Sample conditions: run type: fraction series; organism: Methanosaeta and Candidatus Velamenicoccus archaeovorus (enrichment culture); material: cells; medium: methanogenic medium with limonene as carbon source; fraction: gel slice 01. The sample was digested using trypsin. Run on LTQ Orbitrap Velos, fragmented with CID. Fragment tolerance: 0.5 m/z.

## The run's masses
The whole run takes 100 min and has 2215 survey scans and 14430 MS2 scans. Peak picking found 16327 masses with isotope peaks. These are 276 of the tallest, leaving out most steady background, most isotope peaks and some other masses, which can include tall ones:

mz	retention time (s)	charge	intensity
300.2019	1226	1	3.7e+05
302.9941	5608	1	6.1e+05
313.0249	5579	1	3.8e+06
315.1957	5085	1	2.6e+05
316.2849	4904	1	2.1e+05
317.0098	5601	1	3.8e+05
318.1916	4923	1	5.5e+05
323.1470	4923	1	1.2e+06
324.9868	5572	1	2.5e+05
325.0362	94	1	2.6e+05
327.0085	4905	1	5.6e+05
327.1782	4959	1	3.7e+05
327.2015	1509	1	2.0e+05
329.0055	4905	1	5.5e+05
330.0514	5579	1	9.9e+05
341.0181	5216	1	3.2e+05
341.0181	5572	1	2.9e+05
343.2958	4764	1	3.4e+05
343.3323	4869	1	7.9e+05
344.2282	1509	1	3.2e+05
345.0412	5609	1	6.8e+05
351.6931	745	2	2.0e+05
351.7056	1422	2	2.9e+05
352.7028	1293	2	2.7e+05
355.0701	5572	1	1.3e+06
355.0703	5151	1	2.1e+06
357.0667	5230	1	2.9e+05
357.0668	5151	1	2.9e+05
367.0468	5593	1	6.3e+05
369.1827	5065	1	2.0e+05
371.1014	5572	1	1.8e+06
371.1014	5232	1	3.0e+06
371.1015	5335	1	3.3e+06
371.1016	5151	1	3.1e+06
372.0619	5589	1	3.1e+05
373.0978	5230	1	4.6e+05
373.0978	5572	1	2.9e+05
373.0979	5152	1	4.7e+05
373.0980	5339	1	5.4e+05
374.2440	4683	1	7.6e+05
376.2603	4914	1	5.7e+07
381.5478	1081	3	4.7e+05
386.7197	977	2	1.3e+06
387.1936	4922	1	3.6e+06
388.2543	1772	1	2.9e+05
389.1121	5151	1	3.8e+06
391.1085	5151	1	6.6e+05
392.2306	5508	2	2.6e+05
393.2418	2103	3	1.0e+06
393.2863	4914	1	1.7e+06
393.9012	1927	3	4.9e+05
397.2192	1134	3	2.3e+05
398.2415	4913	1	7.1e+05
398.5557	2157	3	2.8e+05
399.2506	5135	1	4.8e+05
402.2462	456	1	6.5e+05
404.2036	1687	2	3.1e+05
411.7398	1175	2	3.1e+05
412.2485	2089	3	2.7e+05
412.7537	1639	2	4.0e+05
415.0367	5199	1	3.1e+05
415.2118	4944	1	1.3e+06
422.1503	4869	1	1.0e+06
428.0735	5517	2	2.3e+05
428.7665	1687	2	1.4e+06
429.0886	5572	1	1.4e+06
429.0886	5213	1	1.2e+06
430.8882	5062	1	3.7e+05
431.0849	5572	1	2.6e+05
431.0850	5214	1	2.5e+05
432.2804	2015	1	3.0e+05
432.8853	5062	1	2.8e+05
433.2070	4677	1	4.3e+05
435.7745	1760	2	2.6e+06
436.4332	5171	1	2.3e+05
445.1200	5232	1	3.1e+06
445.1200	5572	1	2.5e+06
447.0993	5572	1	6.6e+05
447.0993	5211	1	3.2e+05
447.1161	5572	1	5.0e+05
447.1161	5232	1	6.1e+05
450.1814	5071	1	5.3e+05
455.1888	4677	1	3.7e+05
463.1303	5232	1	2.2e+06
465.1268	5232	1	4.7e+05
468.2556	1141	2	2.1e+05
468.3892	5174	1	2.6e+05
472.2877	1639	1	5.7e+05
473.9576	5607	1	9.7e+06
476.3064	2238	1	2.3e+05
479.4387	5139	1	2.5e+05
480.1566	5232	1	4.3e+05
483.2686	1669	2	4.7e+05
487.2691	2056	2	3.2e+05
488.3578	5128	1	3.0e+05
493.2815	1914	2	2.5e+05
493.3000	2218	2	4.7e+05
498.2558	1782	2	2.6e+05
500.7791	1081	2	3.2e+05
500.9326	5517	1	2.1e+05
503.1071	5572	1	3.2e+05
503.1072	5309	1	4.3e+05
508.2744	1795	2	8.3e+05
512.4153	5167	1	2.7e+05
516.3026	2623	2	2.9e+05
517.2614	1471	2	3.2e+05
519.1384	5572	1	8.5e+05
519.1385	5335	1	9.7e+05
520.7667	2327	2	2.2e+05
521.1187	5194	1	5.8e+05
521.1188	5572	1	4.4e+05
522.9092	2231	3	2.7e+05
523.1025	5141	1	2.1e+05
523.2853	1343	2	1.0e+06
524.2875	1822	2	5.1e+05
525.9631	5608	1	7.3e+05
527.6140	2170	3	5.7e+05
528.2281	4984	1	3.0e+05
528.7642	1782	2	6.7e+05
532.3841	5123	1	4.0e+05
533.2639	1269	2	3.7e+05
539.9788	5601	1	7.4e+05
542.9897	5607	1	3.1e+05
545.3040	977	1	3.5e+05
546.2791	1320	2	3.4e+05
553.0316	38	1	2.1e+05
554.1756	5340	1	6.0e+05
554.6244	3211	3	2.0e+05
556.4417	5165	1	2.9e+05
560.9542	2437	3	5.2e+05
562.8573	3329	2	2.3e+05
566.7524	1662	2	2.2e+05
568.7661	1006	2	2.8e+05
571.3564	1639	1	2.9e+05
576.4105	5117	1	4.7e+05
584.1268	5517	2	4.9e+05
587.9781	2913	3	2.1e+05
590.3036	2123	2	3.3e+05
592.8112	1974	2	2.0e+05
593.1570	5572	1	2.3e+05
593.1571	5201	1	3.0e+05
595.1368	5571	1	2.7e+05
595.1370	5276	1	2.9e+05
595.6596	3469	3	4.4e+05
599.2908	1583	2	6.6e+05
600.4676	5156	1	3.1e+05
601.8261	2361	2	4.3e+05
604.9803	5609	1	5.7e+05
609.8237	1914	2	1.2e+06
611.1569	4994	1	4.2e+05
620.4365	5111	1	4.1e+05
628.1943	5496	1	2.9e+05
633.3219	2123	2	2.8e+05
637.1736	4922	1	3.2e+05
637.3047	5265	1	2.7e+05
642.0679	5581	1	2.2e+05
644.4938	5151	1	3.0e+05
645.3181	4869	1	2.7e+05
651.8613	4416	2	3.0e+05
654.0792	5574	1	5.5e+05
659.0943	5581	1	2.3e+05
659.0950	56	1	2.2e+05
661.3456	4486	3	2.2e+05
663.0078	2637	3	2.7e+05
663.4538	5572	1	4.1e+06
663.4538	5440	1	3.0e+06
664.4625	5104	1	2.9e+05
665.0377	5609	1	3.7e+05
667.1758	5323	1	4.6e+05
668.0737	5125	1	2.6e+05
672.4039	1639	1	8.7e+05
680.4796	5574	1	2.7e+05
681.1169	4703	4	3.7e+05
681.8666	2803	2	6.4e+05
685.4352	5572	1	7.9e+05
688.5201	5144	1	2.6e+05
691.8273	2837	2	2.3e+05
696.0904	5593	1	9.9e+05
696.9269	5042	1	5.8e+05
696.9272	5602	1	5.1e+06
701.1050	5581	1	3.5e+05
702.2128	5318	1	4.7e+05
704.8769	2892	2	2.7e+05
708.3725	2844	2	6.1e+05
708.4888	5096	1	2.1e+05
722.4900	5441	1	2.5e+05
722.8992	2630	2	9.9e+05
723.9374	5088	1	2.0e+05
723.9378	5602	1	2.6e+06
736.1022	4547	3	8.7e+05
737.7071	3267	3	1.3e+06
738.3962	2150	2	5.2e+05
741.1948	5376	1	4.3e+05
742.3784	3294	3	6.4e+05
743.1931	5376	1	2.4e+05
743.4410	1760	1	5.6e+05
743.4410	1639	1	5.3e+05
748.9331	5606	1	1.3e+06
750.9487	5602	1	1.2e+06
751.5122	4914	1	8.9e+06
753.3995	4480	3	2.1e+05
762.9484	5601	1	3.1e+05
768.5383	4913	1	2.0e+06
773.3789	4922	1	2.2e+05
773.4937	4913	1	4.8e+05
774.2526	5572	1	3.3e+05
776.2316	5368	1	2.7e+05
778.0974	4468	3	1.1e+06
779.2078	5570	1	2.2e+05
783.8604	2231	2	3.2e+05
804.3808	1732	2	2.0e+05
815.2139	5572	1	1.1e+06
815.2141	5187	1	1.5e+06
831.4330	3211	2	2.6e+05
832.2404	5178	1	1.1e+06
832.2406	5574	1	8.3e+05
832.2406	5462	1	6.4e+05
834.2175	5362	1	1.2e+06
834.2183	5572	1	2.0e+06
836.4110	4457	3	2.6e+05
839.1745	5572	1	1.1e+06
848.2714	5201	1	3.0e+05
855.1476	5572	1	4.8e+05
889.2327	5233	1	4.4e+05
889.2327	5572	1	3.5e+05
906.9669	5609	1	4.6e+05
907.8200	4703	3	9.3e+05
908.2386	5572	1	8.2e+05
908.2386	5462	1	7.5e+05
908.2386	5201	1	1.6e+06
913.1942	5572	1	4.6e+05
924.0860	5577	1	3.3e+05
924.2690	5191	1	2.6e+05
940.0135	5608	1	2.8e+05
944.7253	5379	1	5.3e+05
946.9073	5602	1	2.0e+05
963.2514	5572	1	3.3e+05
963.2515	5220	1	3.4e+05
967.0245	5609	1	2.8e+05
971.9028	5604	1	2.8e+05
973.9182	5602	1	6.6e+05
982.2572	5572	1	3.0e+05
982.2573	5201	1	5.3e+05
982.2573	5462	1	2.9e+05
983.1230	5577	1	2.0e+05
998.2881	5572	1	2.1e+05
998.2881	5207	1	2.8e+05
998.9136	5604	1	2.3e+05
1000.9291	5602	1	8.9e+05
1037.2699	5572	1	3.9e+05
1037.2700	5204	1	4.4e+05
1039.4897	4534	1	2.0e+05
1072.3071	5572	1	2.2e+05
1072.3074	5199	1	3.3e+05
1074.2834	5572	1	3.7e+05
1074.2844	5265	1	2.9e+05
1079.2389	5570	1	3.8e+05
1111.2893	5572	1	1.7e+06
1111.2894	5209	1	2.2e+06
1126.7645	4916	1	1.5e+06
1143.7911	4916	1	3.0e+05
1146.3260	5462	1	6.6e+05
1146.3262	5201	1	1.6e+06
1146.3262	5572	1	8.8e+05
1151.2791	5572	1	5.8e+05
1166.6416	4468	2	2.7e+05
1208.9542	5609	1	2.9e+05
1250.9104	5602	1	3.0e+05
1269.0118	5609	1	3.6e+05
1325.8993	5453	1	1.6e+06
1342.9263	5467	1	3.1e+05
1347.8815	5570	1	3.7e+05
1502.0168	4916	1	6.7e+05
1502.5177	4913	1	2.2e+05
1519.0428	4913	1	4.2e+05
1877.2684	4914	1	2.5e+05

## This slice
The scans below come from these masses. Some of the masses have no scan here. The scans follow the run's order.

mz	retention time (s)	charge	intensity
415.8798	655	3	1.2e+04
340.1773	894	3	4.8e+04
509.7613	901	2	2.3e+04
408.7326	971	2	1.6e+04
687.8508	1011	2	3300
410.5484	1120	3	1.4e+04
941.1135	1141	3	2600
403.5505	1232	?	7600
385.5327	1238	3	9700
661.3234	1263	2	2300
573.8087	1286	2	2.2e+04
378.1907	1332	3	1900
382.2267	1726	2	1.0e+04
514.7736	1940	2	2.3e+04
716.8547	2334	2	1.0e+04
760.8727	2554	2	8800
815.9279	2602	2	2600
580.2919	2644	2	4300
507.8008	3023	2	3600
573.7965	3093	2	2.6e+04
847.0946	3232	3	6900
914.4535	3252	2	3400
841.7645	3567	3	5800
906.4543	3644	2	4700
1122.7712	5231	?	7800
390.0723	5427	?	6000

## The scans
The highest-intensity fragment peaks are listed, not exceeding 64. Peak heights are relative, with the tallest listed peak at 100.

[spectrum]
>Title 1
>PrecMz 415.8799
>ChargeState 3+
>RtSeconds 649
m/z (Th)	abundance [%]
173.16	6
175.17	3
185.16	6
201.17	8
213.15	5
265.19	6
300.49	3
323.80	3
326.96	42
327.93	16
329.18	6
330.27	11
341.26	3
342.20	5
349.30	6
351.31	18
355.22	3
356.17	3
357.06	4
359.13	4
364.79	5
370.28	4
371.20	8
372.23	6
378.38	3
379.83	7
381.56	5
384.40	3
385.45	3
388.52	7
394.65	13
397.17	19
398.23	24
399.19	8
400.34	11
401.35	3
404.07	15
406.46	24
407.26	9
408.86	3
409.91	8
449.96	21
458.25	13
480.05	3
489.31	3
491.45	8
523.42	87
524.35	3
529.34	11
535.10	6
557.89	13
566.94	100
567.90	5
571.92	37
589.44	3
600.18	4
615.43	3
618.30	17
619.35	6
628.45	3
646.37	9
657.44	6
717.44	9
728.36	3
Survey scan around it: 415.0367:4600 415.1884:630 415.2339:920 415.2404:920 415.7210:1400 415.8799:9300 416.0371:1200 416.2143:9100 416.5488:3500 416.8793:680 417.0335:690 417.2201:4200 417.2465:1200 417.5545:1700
Proposed peptides:
  LSM(+15.99)VAAGAASSHK (99%)
Matched peaks:
y3	371.20
y4	458.25
y5	529.34
y7	657.44
y7^2+	329.18
y8	728.36
y8^2+	364.79
y9^2+	400.34
y10^2+	449.96
y11^2+	523.42
y12^2+	566.94
b2	201.17
b6	589.44
b7	646.37
b8	717.44
b9^2+	394.65
y12-H2O^2+	557.89
b3-H2O	330.27
a2	173.16
precursor-H2O^3+	409.91

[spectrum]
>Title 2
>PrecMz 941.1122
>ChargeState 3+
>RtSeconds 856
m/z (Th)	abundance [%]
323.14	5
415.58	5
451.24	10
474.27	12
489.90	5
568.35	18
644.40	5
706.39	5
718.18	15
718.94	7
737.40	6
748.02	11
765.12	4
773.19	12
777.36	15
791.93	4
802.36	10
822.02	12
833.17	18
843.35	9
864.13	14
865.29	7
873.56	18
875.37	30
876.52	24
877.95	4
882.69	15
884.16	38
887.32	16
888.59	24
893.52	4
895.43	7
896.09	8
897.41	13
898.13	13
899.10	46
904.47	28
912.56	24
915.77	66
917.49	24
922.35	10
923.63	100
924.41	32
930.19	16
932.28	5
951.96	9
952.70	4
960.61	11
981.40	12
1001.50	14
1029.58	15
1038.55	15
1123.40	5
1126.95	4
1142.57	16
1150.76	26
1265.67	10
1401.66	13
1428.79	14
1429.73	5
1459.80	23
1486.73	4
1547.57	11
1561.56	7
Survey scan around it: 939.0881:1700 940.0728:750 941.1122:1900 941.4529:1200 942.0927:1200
Proposed peptides: no reliable match

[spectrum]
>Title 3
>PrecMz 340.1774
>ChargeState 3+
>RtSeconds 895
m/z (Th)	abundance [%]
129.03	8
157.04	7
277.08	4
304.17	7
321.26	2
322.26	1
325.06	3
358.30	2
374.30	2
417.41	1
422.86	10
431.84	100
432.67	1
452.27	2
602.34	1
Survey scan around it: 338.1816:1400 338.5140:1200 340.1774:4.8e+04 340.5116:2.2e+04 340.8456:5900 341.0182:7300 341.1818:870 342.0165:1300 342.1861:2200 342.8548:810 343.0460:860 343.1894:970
Proposed peptides:
  GVDKDSLER (99%)
Matched peaks:
y2	304.17
y7^2+	431.84
b6	602.34
a2	129.03
b8^2+ or y7-H2O^2+	422.86

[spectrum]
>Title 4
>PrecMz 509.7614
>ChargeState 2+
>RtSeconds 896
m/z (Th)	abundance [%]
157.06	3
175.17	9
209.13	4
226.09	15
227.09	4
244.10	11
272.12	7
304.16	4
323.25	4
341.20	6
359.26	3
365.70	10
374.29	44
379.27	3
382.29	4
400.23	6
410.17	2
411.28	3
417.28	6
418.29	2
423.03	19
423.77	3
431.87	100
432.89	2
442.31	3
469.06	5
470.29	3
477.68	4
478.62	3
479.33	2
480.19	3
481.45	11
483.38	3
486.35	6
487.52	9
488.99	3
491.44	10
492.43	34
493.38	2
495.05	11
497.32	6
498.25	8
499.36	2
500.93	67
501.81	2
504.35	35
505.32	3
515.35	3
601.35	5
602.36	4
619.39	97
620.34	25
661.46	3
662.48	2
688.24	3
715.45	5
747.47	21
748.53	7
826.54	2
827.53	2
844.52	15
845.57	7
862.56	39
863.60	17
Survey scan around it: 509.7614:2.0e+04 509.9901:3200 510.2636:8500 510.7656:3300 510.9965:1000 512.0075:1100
Proposed peptides:
  GVDKDSLER (99%)
Matched peaks:
y1	175.17
y2	304.16
y3	417.28
y4	504.35
y5	619.39
y6	747.47
y6^2+	374.29
y7	862.56
y7^2+	431.87
y8^2+	481.45
b3	272.12
b5	515.35
b7	715.45
y4-H2O	486.35
y5-H2O	601.35
b4-H2O	382.29
b5-H2O	497.32
b5-NH3	498.25
b8-H2O	826.54
a3	244.10
b8^2+ or y7-H2O^2+	423.03
b8 or y7-H2O	844.52
precursor-H2O^2+	500.93
y3 M+1	418.29
b5-NH3 M+1	499.36
y4 M+1	505.32
y5 M+1	620.34
y6 M+1	748.53
y7 M+1	863.60

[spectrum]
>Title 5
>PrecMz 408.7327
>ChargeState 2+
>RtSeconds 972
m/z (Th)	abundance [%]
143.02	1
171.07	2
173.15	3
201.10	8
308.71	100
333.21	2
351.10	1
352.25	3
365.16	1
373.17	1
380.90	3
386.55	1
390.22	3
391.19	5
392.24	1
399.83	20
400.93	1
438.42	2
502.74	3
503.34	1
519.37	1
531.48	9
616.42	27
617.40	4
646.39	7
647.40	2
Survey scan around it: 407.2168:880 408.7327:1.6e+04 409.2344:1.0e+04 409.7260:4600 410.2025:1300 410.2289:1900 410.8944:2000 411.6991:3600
Proposed peptides:
  ISPSVTGR (80%)
Matched peaks:
y6	616.42
y6^2+	308.71
y7^2+	352.25
b2	201.10
a2	173.15
precursor-H2O^2+	399.83
y6 M+1	617.40

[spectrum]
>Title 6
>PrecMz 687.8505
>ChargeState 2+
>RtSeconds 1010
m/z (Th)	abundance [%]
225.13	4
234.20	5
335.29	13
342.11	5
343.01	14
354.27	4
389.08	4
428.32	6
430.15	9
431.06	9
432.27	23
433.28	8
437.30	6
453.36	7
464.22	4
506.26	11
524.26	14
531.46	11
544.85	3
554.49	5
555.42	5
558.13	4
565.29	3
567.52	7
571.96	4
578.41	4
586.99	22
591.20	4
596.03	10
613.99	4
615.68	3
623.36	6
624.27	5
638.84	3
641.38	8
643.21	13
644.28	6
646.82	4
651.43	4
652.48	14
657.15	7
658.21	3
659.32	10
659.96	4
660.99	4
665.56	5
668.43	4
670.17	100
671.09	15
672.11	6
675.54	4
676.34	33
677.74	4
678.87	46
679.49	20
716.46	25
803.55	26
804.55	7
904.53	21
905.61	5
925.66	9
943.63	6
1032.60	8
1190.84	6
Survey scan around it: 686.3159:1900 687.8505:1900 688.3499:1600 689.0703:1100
Proposed peptides:
  ALGTQTSGQVQER (99%)
Matched peaks:
y3	432.27
y4	531.46
y7	803.55
y8	904.53
y9	1032.60
y10^2+	567.52
y11	1190.84
y11^2+	596.03
y12^2+	652.48
b4	343.01
b10	943.63
y11-H2O^2+	586.99
b5-H2O	453.36
b6-H2O	554.49
b10-H2O	925.66
b7 or y5	659.32
y6 or b8	716.46
precursor-H2O^2+	678.87
y3 M+1	433.28
y7 M+1	804.55
y8 M+1	905.61

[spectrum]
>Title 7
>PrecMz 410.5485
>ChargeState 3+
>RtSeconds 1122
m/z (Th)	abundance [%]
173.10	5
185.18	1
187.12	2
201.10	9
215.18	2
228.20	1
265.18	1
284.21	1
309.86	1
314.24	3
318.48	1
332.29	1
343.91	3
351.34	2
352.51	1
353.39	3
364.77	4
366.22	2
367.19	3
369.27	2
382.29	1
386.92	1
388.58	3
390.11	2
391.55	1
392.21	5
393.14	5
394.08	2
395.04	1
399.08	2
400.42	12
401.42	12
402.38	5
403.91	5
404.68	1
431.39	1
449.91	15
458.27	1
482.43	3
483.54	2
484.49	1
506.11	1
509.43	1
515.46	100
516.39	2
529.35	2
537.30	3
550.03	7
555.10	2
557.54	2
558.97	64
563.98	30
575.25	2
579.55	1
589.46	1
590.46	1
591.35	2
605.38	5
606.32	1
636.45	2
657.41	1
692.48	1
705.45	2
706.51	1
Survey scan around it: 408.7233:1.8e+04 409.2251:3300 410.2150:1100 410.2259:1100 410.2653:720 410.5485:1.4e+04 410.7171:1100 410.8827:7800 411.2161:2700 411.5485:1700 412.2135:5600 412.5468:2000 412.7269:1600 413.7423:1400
Compared with scan 1, the neutral mass is about 15.99 Da lighter. Recurring here: that scan's b2, y8^2+, y9^2+ and y10^2+. Moved by the same mass, divided by the ion's charge: scan 1's y11^2+ to 515.46, y12^2+ to 558.97.
Proposed peptides:
  LSMVAAGAASSHK (99%)
Matched peaks:
y8^2+	364.77
y9^2+	400.42
y10^2+	449.91
y11^2+	515.46
y12^2+	558.97
b2	201.10
b3-H2O	314.24
a2	173.10

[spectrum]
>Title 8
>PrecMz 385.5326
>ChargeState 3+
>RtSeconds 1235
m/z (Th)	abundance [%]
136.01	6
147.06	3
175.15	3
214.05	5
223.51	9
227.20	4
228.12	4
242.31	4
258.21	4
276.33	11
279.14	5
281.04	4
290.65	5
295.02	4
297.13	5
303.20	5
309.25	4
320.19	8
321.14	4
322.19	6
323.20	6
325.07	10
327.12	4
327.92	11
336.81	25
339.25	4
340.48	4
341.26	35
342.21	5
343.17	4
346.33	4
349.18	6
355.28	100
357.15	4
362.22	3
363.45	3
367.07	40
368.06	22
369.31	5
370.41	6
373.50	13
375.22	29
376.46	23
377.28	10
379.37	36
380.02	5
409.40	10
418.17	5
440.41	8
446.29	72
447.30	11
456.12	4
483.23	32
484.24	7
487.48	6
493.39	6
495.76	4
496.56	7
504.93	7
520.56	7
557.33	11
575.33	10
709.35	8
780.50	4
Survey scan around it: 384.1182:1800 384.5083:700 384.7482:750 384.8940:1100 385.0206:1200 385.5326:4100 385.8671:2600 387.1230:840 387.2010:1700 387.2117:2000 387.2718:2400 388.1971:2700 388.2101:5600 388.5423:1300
Proposed peptides:
  YRYPEAVEK (99%)
Matched peaks:
y1	147.06
y2	276.33
y3	375.22
y4	446.29
y4^2+	223.51
y5	575.33
y6^2+	336.81
b2	320.19
b3	483.23
b4^2+	290.65
b5	709.35
b5^2+	355.28
b6	780.50
b7^2+	440.41
y5-H2O	557.33
y6-H2O^2+	327.92
y7-H2O^2+	409.40
b2-NH3	303.20
y4 M+1	447.30
b3 M+1	484.24

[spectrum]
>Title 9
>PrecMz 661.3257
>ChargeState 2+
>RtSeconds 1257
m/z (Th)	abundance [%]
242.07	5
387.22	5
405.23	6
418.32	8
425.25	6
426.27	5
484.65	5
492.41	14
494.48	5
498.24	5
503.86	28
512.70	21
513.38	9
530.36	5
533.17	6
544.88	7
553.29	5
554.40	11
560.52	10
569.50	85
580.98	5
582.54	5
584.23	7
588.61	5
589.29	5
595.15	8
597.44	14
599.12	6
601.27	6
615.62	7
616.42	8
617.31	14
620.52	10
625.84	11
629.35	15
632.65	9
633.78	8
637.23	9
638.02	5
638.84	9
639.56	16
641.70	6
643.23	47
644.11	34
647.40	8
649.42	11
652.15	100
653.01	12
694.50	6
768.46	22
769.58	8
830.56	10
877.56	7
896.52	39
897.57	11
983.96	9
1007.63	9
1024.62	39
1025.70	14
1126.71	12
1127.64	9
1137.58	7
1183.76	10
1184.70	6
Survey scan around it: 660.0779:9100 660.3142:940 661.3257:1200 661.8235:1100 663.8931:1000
Proposed peptides:
  ALIQQEM(+15.99)STER (99%)
Matched peaks:
y3	405.23
y4	492.41
y6	768.46
y7	896.52
y8	1024.62
y9	1137.58
y9^2+	569.50
y10^2+	625.84
b5	554.40
b7	830.56
y8-NH3	1007.63
y8-H2O^2+	503.86
y9-H2O^2+	560.52
precursor-H2O^2+	652.15
y6 M+1	769.58
y7 M+1	897.57
y8 M+1	1025.70

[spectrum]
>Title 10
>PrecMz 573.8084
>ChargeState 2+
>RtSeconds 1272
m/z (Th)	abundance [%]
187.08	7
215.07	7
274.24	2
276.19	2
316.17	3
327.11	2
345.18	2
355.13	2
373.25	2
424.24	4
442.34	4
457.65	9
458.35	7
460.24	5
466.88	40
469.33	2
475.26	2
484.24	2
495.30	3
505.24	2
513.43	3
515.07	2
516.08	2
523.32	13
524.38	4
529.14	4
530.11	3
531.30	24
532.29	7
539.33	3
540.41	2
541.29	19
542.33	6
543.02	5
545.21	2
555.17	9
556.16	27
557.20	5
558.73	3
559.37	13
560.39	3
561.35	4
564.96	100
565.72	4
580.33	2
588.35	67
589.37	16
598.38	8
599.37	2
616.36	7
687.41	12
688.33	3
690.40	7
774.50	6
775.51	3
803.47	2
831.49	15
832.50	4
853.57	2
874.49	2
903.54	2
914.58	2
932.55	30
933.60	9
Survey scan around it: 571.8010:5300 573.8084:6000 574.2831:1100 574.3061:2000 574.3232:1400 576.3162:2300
Proposed peptides:
  TLTGSVGPSATR (99%)
Matched peaks:
y2	276.19
y5	531.30
y6	588.35
y7	687.41
y8	774.50
y9	831.49
y10	932.55
y10^2+	466.88
y11^2+	523.32
b3	316.17
b4	373.25
b5	460.24
b6	559.37
b7	616.36
y10-H2O	914.58
b4-H2O	355.13
b5-H2O	442.34
b6-H2O	541.29
b7-H2O	598.38
b10-H2O	853.57
a2	187.08
a4	345.18
precursor-H2O^2+	564.96
y5 M+1	532.29
b6-H2O M+1	542.33
b6 M+1	560.39
y6 M+1	589.37
b7-H2O M+1	599.37
y7 M+1	688.33
y8 M+1	775.51
y9 M+1	832.50
y10 M+1	933.60

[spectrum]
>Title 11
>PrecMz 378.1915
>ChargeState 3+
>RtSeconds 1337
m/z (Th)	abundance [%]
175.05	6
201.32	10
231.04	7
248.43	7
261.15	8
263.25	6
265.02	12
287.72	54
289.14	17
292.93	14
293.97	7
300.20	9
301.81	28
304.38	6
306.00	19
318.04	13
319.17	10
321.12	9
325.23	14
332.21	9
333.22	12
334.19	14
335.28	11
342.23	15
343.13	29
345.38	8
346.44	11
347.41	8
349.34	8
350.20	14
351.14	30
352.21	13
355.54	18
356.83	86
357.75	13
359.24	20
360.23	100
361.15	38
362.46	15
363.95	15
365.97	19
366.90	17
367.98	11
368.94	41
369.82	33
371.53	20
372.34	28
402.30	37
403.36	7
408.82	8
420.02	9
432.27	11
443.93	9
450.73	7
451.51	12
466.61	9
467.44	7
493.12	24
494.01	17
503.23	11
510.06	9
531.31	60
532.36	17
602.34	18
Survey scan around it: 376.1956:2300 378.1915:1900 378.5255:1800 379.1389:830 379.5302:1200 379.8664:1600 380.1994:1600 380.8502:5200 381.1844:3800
Proposed peptides:
  FM(+15.99)HVAELNR (98%)
Matched peaks:
y1	175.05
y2	289.14
y3	402.30
y7^2+	420.02
b3	432.27
y5^2+ or b5^2+	301.81
y4 or b4	531.31
y5 or b5	602.34
y3 M+1	403.36

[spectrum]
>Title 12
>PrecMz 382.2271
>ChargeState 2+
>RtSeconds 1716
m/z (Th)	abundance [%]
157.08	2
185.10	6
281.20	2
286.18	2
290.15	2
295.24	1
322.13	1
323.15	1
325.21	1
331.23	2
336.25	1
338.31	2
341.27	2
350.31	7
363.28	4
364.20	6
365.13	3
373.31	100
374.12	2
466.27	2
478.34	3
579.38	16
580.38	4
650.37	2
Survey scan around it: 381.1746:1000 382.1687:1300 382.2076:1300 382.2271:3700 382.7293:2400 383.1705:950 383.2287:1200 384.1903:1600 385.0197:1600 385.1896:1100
Proposed peptides:
  LATFGVR (70%)
Matched peaks:
y3	331.23
y4	478.34
y5	579.38
y5^2+	290.15
b2	185.10
y5-H2O^2+	281.20
precursor-H2O^2+	373.31
y5 M+1	580.38

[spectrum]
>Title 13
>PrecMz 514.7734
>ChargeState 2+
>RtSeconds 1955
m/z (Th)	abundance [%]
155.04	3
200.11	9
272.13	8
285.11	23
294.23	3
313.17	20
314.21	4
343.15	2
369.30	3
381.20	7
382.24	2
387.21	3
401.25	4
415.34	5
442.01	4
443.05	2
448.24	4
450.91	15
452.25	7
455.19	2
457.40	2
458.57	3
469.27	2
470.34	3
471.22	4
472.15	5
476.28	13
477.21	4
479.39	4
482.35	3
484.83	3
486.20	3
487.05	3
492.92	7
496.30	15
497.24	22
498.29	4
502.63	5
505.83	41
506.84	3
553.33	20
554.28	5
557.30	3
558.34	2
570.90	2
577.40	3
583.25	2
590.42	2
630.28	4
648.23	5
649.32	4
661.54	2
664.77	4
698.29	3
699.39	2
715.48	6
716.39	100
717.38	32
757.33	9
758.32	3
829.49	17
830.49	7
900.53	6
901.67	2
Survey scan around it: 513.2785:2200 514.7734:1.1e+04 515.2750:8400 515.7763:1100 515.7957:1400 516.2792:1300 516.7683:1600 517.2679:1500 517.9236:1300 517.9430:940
Proposed peptides:
  AGAIYTASFK (99%)
Matched peaks:
y2	294.23
y3	381.20
y4	452.25
y5	553.33
y6	716.39
y7	829.49
y8	900.53
y8^2+	450.91
b3	200.11
b4	313.17
b5	476.28
b6	577.40
y6-H2O	698.29
b7-H2O	630.28
a4	285.11
a5	448.24
precursor-H2O^2+	505.83
y3 M+1	382.24
b5 M+1	477.21
y5 M+1	554.28
y6 M+1	717.38
y7 M+1	830.49
y8 M+1	901.67

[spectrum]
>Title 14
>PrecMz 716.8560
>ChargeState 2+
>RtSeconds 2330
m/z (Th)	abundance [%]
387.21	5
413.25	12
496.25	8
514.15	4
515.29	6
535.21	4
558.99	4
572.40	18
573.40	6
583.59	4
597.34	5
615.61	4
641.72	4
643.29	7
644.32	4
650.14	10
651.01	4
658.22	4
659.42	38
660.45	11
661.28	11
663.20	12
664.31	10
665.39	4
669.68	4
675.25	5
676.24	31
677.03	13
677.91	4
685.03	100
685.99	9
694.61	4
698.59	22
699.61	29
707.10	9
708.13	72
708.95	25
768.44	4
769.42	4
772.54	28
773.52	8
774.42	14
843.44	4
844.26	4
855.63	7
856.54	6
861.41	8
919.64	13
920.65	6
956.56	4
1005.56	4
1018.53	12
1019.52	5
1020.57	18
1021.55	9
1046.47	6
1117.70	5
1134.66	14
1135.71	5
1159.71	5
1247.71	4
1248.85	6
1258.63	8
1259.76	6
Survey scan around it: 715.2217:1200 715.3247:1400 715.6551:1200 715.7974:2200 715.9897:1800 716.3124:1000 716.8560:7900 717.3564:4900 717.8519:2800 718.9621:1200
Proposed peptides: no confident match

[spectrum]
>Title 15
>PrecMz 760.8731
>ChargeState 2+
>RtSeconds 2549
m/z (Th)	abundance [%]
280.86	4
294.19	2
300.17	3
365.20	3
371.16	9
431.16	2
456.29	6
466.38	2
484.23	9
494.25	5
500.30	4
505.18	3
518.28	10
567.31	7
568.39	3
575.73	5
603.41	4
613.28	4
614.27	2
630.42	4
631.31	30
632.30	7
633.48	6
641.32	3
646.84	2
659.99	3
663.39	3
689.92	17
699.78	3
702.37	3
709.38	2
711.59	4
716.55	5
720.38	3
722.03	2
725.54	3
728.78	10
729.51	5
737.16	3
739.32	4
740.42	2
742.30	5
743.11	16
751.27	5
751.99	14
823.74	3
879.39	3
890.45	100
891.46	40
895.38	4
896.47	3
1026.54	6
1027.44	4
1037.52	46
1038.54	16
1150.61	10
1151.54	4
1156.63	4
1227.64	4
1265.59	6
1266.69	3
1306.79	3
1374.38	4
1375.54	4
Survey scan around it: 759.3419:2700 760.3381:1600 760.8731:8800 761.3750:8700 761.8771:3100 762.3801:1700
Proposed peptides:
  AALDIM(+15.99)PNNAEAFK (99%)
Matched peaks:
y2	294.19
y3	365.20
y4	494.25
y8	890.45
y9	1037.52
y10	1150.61
y11	1265.59
y12^2+	689.92
b4	371.16
b5	484.23
b6	631.31
b11	1156.63
b12	1227.64
b5-H2O	466.38
b6-H2O	613.28
a5	456.29
a6	603.41
precursor-H2O^2+	751.99
b6-H2O M+1	614.27
b6 M+1	632.30
y8 M+1	891.46
y9 M+1	1038.54
y10 M+1	1151.54
y11 M+1	1266.69

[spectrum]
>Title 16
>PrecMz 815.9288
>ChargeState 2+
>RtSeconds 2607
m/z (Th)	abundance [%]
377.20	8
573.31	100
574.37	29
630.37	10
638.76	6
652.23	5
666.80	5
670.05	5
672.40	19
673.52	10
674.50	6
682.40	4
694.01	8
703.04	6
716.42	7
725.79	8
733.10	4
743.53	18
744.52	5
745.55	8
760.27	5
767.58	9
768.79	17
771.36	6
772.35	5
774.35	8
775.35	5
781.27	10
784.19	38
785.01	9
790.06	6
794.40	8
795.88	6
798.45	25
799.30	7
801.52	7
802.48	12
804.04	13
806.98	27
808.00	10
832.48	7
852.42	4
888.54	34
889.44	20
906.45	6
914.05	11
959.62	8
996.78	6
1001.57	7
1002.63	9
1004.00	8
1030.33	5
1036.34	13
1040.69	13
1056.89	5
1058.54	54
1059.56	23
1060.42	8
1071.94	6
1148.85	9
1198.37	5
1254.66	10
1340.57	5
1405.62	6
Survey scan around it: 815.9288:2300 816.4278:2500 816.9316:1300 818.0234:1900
Proposed peptides:
  LLGAQM(+15.99)ISEVPVSDR (99%)
Matched peaks:
y3	377.20
y5	573.31
y6	672.40
y7	801.52
y8	888.54
y9	1001.57
y13^2+	703.04
b6	630.37
b7	743.53
b9	959.62
b10	1058.54
b12	1254.66
b10-H2O	1040.69
a8	802.48
precursor-H2O^2+	806.98
y5 M+1	574.37
y6 M+1	673.52
b7 M+1	744.52
y8 M+1	889.44
b10 M+1	1059.56

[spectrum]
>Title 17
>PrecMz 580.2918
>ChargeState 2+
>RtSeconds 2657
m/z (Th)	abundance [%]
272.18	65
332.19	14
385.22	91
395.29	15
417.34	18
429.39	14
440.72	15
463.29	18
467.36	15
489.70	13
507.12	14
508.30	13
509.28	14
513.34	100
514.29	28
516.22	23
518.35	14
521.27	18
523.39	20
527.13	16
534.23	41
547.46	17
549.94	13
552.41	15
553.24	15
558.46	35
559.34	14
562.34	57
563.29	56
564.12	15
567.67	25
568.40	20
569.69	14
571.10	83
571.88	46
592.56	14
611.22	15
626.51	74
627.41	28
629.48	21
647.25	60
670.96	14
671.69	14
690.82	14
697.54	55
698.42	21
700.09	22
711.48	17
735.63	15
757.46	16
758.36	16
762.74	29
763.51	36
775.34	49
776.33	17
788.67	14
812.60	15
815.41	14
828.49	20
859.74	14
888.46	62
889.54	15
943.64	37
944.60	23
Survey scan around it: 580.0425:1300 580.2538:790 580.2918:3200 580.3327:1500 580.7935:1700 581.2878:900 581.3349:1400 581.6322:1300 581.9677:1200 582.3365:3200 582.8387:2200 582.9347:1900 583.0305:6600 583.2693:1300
Proposed peptides:
  TDDMALQLPR (99%)
Matched peaks:
y2	272.18
y3	385.22
y4	513.34
y5	626.51
y6	697.54
y7	828.49
y8	943.64
b3	332.19
b5	534.23
b6	647.25
b7	775.34
b8	888.46
b5-H2O	516.22
b7-NH3	758.36
b4 or y8-H2O^2+	463.29
precursor-H2O^2+	571.10
y4 M+1	514.29
y5 M+1	627.41
y6 M+1	698.42
b7 M+1	776.33
b8 M+1	889.54
y8 M+1	944.60

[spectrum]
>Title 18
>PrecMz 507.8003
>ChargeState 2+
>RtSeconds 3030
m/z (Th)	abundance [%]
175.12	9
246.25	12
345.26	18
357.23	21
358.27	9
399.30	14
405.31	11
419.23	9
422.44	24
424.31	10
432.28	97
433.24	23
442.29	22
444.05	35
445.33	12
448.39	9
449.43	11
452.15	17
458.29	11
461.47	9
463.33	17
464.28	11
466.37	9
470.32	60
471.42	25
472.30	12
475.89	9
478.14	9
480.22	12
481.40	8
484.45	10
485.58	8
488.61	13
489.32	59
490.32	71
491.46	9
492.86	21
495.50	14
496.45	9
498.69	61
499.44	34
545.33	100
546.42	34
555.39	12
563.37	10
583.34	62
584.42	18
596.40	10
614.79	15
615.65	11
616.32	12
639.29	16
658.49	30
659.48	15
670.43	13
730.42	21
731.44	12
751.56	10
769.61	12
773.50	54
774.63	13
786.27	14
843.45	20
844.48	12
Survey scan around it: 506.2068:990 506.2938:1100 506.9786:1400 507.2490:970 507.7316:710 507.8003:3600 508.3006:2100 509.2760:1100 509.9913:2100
Proposed peptides:
  AGLDLISVAR (99%)
Matched peaks:
y1	175.12
y2	246.25
y3	345.26
y4	432.28
y5	545.33
y6	658.49
y7	773.50
y8^2+	444.05
b4	357.23
b5	470.32
b6	583.34
b7	670.43
precursor-H2O^2+	498.69
y4 M+1	433.24
b5 M+1	471.42
y5 M+1	546.42
b6 M+1	584.42
y6 M+1	659.48
y7 M+1	774.63

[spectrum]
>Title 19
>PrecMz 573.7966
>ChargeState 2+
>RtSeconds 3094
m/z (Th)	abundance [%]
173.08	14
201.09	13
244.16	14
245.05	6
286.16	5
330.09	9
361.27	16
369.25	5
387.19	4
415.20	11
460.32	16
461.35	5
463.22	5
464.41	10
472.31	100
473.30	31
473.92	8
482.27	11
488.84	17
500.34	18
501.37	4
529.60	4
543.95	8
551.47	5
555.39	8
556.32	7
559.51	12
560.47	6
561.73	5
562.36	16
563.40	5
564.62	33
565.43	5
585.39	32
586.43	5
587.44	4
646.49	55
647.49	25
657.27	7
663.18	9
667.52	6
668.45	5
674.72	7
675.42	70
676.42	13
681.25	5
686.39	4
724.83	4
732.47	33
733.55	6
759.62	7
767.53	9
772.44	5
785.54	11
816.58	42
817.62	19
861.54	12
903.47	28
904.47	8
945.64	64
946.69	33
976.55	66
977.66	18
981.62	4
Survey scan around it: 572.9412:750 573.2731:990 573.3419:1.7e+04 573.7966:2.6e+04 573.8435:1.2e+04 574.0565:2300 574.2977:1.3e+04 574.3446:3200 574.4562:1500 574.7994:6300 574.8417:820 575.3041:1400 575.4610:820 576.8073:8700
Proposed peptides:
  AVDEFIPMPK (99%)
Matched peaks:
y2	244.16
y4	472.31
y5	585.39
y6	732.47
y7	861.54
y8	976.55
y8^2+	488.84
b3	286.16
b4	415.20
b5	562.36
b6	675.42
b7	772.44
b8	903.47
a4	387.19
precursor-H2O^2+	564.62
y4 M+1	473.30
b5 M+1	563.40
y5 M+1	586.43
b6 M+1	676.42
y6 M+1	733.55
b8 M+1	904.47
y8 M+1	977.66

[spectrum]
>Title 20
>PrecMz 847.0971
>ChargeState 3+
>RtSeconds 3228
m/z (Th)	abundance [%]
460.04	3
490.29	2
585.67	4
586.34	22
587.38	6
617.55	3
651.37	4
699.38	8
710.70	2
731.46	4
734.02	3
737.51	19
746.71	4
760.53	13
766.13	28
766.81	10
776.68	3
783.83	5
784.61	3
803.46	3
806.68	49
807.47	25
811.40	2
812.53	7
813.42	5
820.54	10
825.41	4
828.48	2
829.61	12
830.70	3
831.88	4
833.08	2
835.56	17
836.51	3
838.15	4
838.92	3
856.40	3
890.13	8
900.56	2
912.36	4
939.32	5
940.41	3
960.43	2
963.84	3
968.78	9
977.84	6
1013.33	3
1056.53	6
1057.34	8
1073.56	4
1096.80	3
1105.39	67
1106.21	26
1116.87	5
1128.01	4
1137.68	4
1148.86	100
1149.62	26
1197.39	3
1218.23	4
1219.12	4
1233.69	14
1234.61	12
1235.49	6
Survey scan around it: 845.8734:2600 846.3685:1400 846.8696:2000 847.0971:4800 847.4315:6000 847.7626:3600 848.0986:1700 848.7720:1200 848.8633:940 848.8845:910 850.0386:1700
Proposed peptides:
  NESPSM(+15.99)VVLTNSHDLSLLPPASSK (99%)
Matched peaks:
y6	586.34
y7	699.38
y8	812.53
y17^2+	890.13
y21^2+	1105.39
y21^3+	737.51
y22^2+	1148.86
y22^3+	766.13
b18-H2O^2+	968.78
y6 M+1	587.38
y8 M+1	813.42

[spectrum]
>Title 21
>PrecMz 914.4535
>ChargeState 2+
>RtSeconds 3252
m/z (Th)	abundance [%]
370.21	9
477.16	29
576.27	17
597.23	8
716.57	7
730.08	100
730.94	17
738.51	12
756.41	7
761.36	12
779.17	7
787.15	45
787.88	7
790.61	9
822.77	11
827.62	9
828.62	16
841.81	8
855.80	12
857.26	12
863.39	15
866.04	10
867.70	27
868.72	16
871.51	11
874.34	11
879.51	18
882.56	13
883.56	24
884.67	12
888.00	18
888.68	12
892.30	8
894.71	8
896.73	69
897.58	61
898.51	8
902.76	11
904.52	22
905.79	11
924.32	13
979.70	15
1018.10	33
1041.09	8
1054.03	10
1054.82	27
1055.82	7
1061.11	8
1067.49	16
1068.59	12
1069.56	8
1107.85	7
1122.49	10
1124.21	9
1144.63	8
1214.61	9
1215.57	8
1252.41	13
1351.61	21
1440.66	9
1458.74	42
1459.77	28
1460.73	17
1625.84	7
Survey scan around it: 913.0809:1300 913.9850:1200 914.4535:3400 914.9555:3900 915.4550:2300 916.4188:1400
Proposed peptides:
  ALANPM(+15.99)FYNTLVSADGK (99%)
Matched peaks:
y5	477.16
y6	576.27
y9	904.52
y10	1067.49
y11	1214.61
y13	1458.74
y13^2+	730.08
y14^2+	787.15
b4	370.21
b7	761.36
b8	924.32
b11	1252.41
b12	1351.61
y13-H2O	1440.66
y15-H2O	1625.84
b6-NH3	597.23
b10-NH3	1122.49
y10 M+1	1068.59
y11 M+1	1215.57
y13 M+1	1459.77

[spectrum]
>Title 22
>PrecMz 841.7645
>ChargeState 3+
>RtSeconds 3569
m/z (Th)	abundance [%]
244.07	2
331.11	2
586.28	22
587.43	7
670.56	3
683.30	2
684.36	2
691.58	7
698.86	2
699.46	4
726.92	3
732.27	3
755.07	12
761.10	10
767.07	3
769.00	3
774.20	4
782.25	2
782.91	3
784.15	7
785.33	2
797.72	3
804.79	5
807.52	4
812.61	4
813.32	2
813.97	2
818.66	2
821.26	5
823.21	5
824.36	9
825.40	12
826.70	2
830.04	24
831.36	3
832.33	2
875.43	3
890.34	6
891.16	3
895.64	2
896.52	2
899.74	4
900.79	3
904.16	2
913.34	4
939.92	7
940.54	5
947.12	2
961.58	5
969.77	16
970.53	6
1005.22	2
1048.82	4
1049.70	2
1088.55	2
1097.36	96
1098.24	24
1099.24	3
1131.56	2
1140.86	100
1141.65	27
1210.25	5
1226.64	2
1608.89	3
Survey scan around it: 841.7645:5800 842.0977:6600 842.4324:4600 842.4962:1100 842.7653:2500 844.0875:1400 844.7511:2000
Relative to scan 20, this peptide measures about 16.00 Da lighter. Recurring here: that scan's y6 and y8. Shifted by that mass, divided by the ion's charge: that scan's y21^2+ to 1097.36, y22^2+ to 1140.86, y22^3+ to 761.10.
Proposed peptides:
  NESPSMVVLTNSHDLSLLPPASSK (99%)
Matched peaks:
y6	586.28
y8	812.61
y15^2+	784.15
y19^2+	1005.22
y20^2+	1048.82
y21^2+	1097.36
y22^2+	1140.86
y22^3+	761.10
b2	244.07
b3	331.11
b13^2+	698.86
b18^2+	969.77
b9-NH3	940.54
y22-H2O^3+ or y22-NH3^3+	755.07
y6 M+1	587.43

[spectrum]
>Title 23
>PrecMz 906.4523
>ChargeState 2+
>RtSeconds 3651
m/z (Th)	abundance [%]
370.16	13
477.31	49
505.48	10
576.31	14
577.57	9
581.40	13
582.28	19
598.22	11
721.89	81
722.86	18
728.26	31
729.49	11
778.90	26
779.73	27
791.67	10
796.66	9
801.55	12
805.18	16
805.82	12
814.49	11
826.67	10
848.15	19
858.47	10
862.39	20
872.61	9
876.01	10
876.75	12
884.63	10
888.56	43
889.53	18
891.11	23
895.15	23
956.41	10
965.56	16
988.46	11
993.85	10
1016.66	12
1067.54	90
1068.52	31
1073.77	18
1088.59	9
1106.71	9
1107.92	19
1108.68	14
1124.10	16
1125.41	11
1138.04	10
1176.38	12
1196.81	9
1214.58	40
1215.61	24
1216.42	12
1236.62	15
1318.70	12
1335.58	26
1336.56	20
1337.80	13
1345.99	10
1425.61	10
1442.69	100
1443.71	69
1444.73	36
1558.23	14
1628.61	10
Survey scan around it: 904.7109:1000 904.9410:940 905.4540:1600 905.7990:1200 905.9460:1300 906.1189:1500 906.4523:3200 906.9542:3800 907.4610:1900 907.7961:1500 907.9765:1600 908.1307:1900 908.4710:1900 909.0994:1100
Against scan 21, this peptide measures about 16.00 Da lighter. Shared peaks include scan 21's b4, y5, y6, y10 and y11. Moved by the same mass, divided by the ion's charge: that scan's b11 to 1236.62, b12 to 1335.58, y13 to 1442.69, y13^2+ to 721.89, y14^2+ to 778.90.
Proposed peptides:
  ALANPMFYNTLVSADGK (99%)
Matched peaks:
y5	477.31
y6	576.31
y10	1067.54
y11	1214.58
y13	1442.69
y13^2+	721.89
y14^2+	778.90
y15^2+	814.49
b4	370.16
b6	598.22
b11	1236.62
b12	1335.58
b7-NH3	728.26
b12-NH3	1318.70
y10 M+1	1068.52
y11 M+1	1215.61
b12 M+1	1336.56
y13 M+1	1443.71

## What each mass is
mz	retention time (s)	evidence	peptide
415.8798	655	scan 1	LSM(+15.99)VAAGAASSHK
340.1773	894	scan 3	GVDKDSLER
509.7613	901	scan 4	GVDKDSLER
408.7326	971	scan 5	ISPSVTGR (uncertain)
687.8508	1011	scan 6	ALGTQTSGQVQER
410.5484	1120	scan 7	LSMVAAGAASSHK
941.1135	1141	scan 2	unknown
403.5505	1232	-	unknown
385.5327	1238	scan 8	YRYPEAVEK
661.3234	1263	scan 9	ALIQQEM(+15.99)STER
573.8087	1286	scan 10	TLTGSVGPSATR
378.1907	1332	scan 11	FM(+15.99)HVAELNR
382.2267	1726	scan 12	LATFGVR (uncertain)
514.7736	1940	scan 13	AGAIYTASFK
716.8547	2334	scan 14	unknown
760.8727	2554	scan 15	AALDIM(+15.99)PNNAEAFK
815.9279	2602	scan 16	LLGAQM(+15.99)ISEVPVSDR
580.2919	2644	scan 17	TDDMALQLPR
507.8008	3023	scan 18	AGLDLISVAR
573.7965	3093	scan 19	AVDEFIPMPK
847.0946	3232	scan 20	NESPSM(+15.99)VVLTNSHDLSLLPPASSK
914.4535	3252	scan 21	ALANPM(+15.99)FYNTLVSADGK
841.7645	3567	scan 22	NESPSMVVLTNSHDLSLLPPASSK
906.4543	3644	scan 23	ALANPMFYNTLVSADGK
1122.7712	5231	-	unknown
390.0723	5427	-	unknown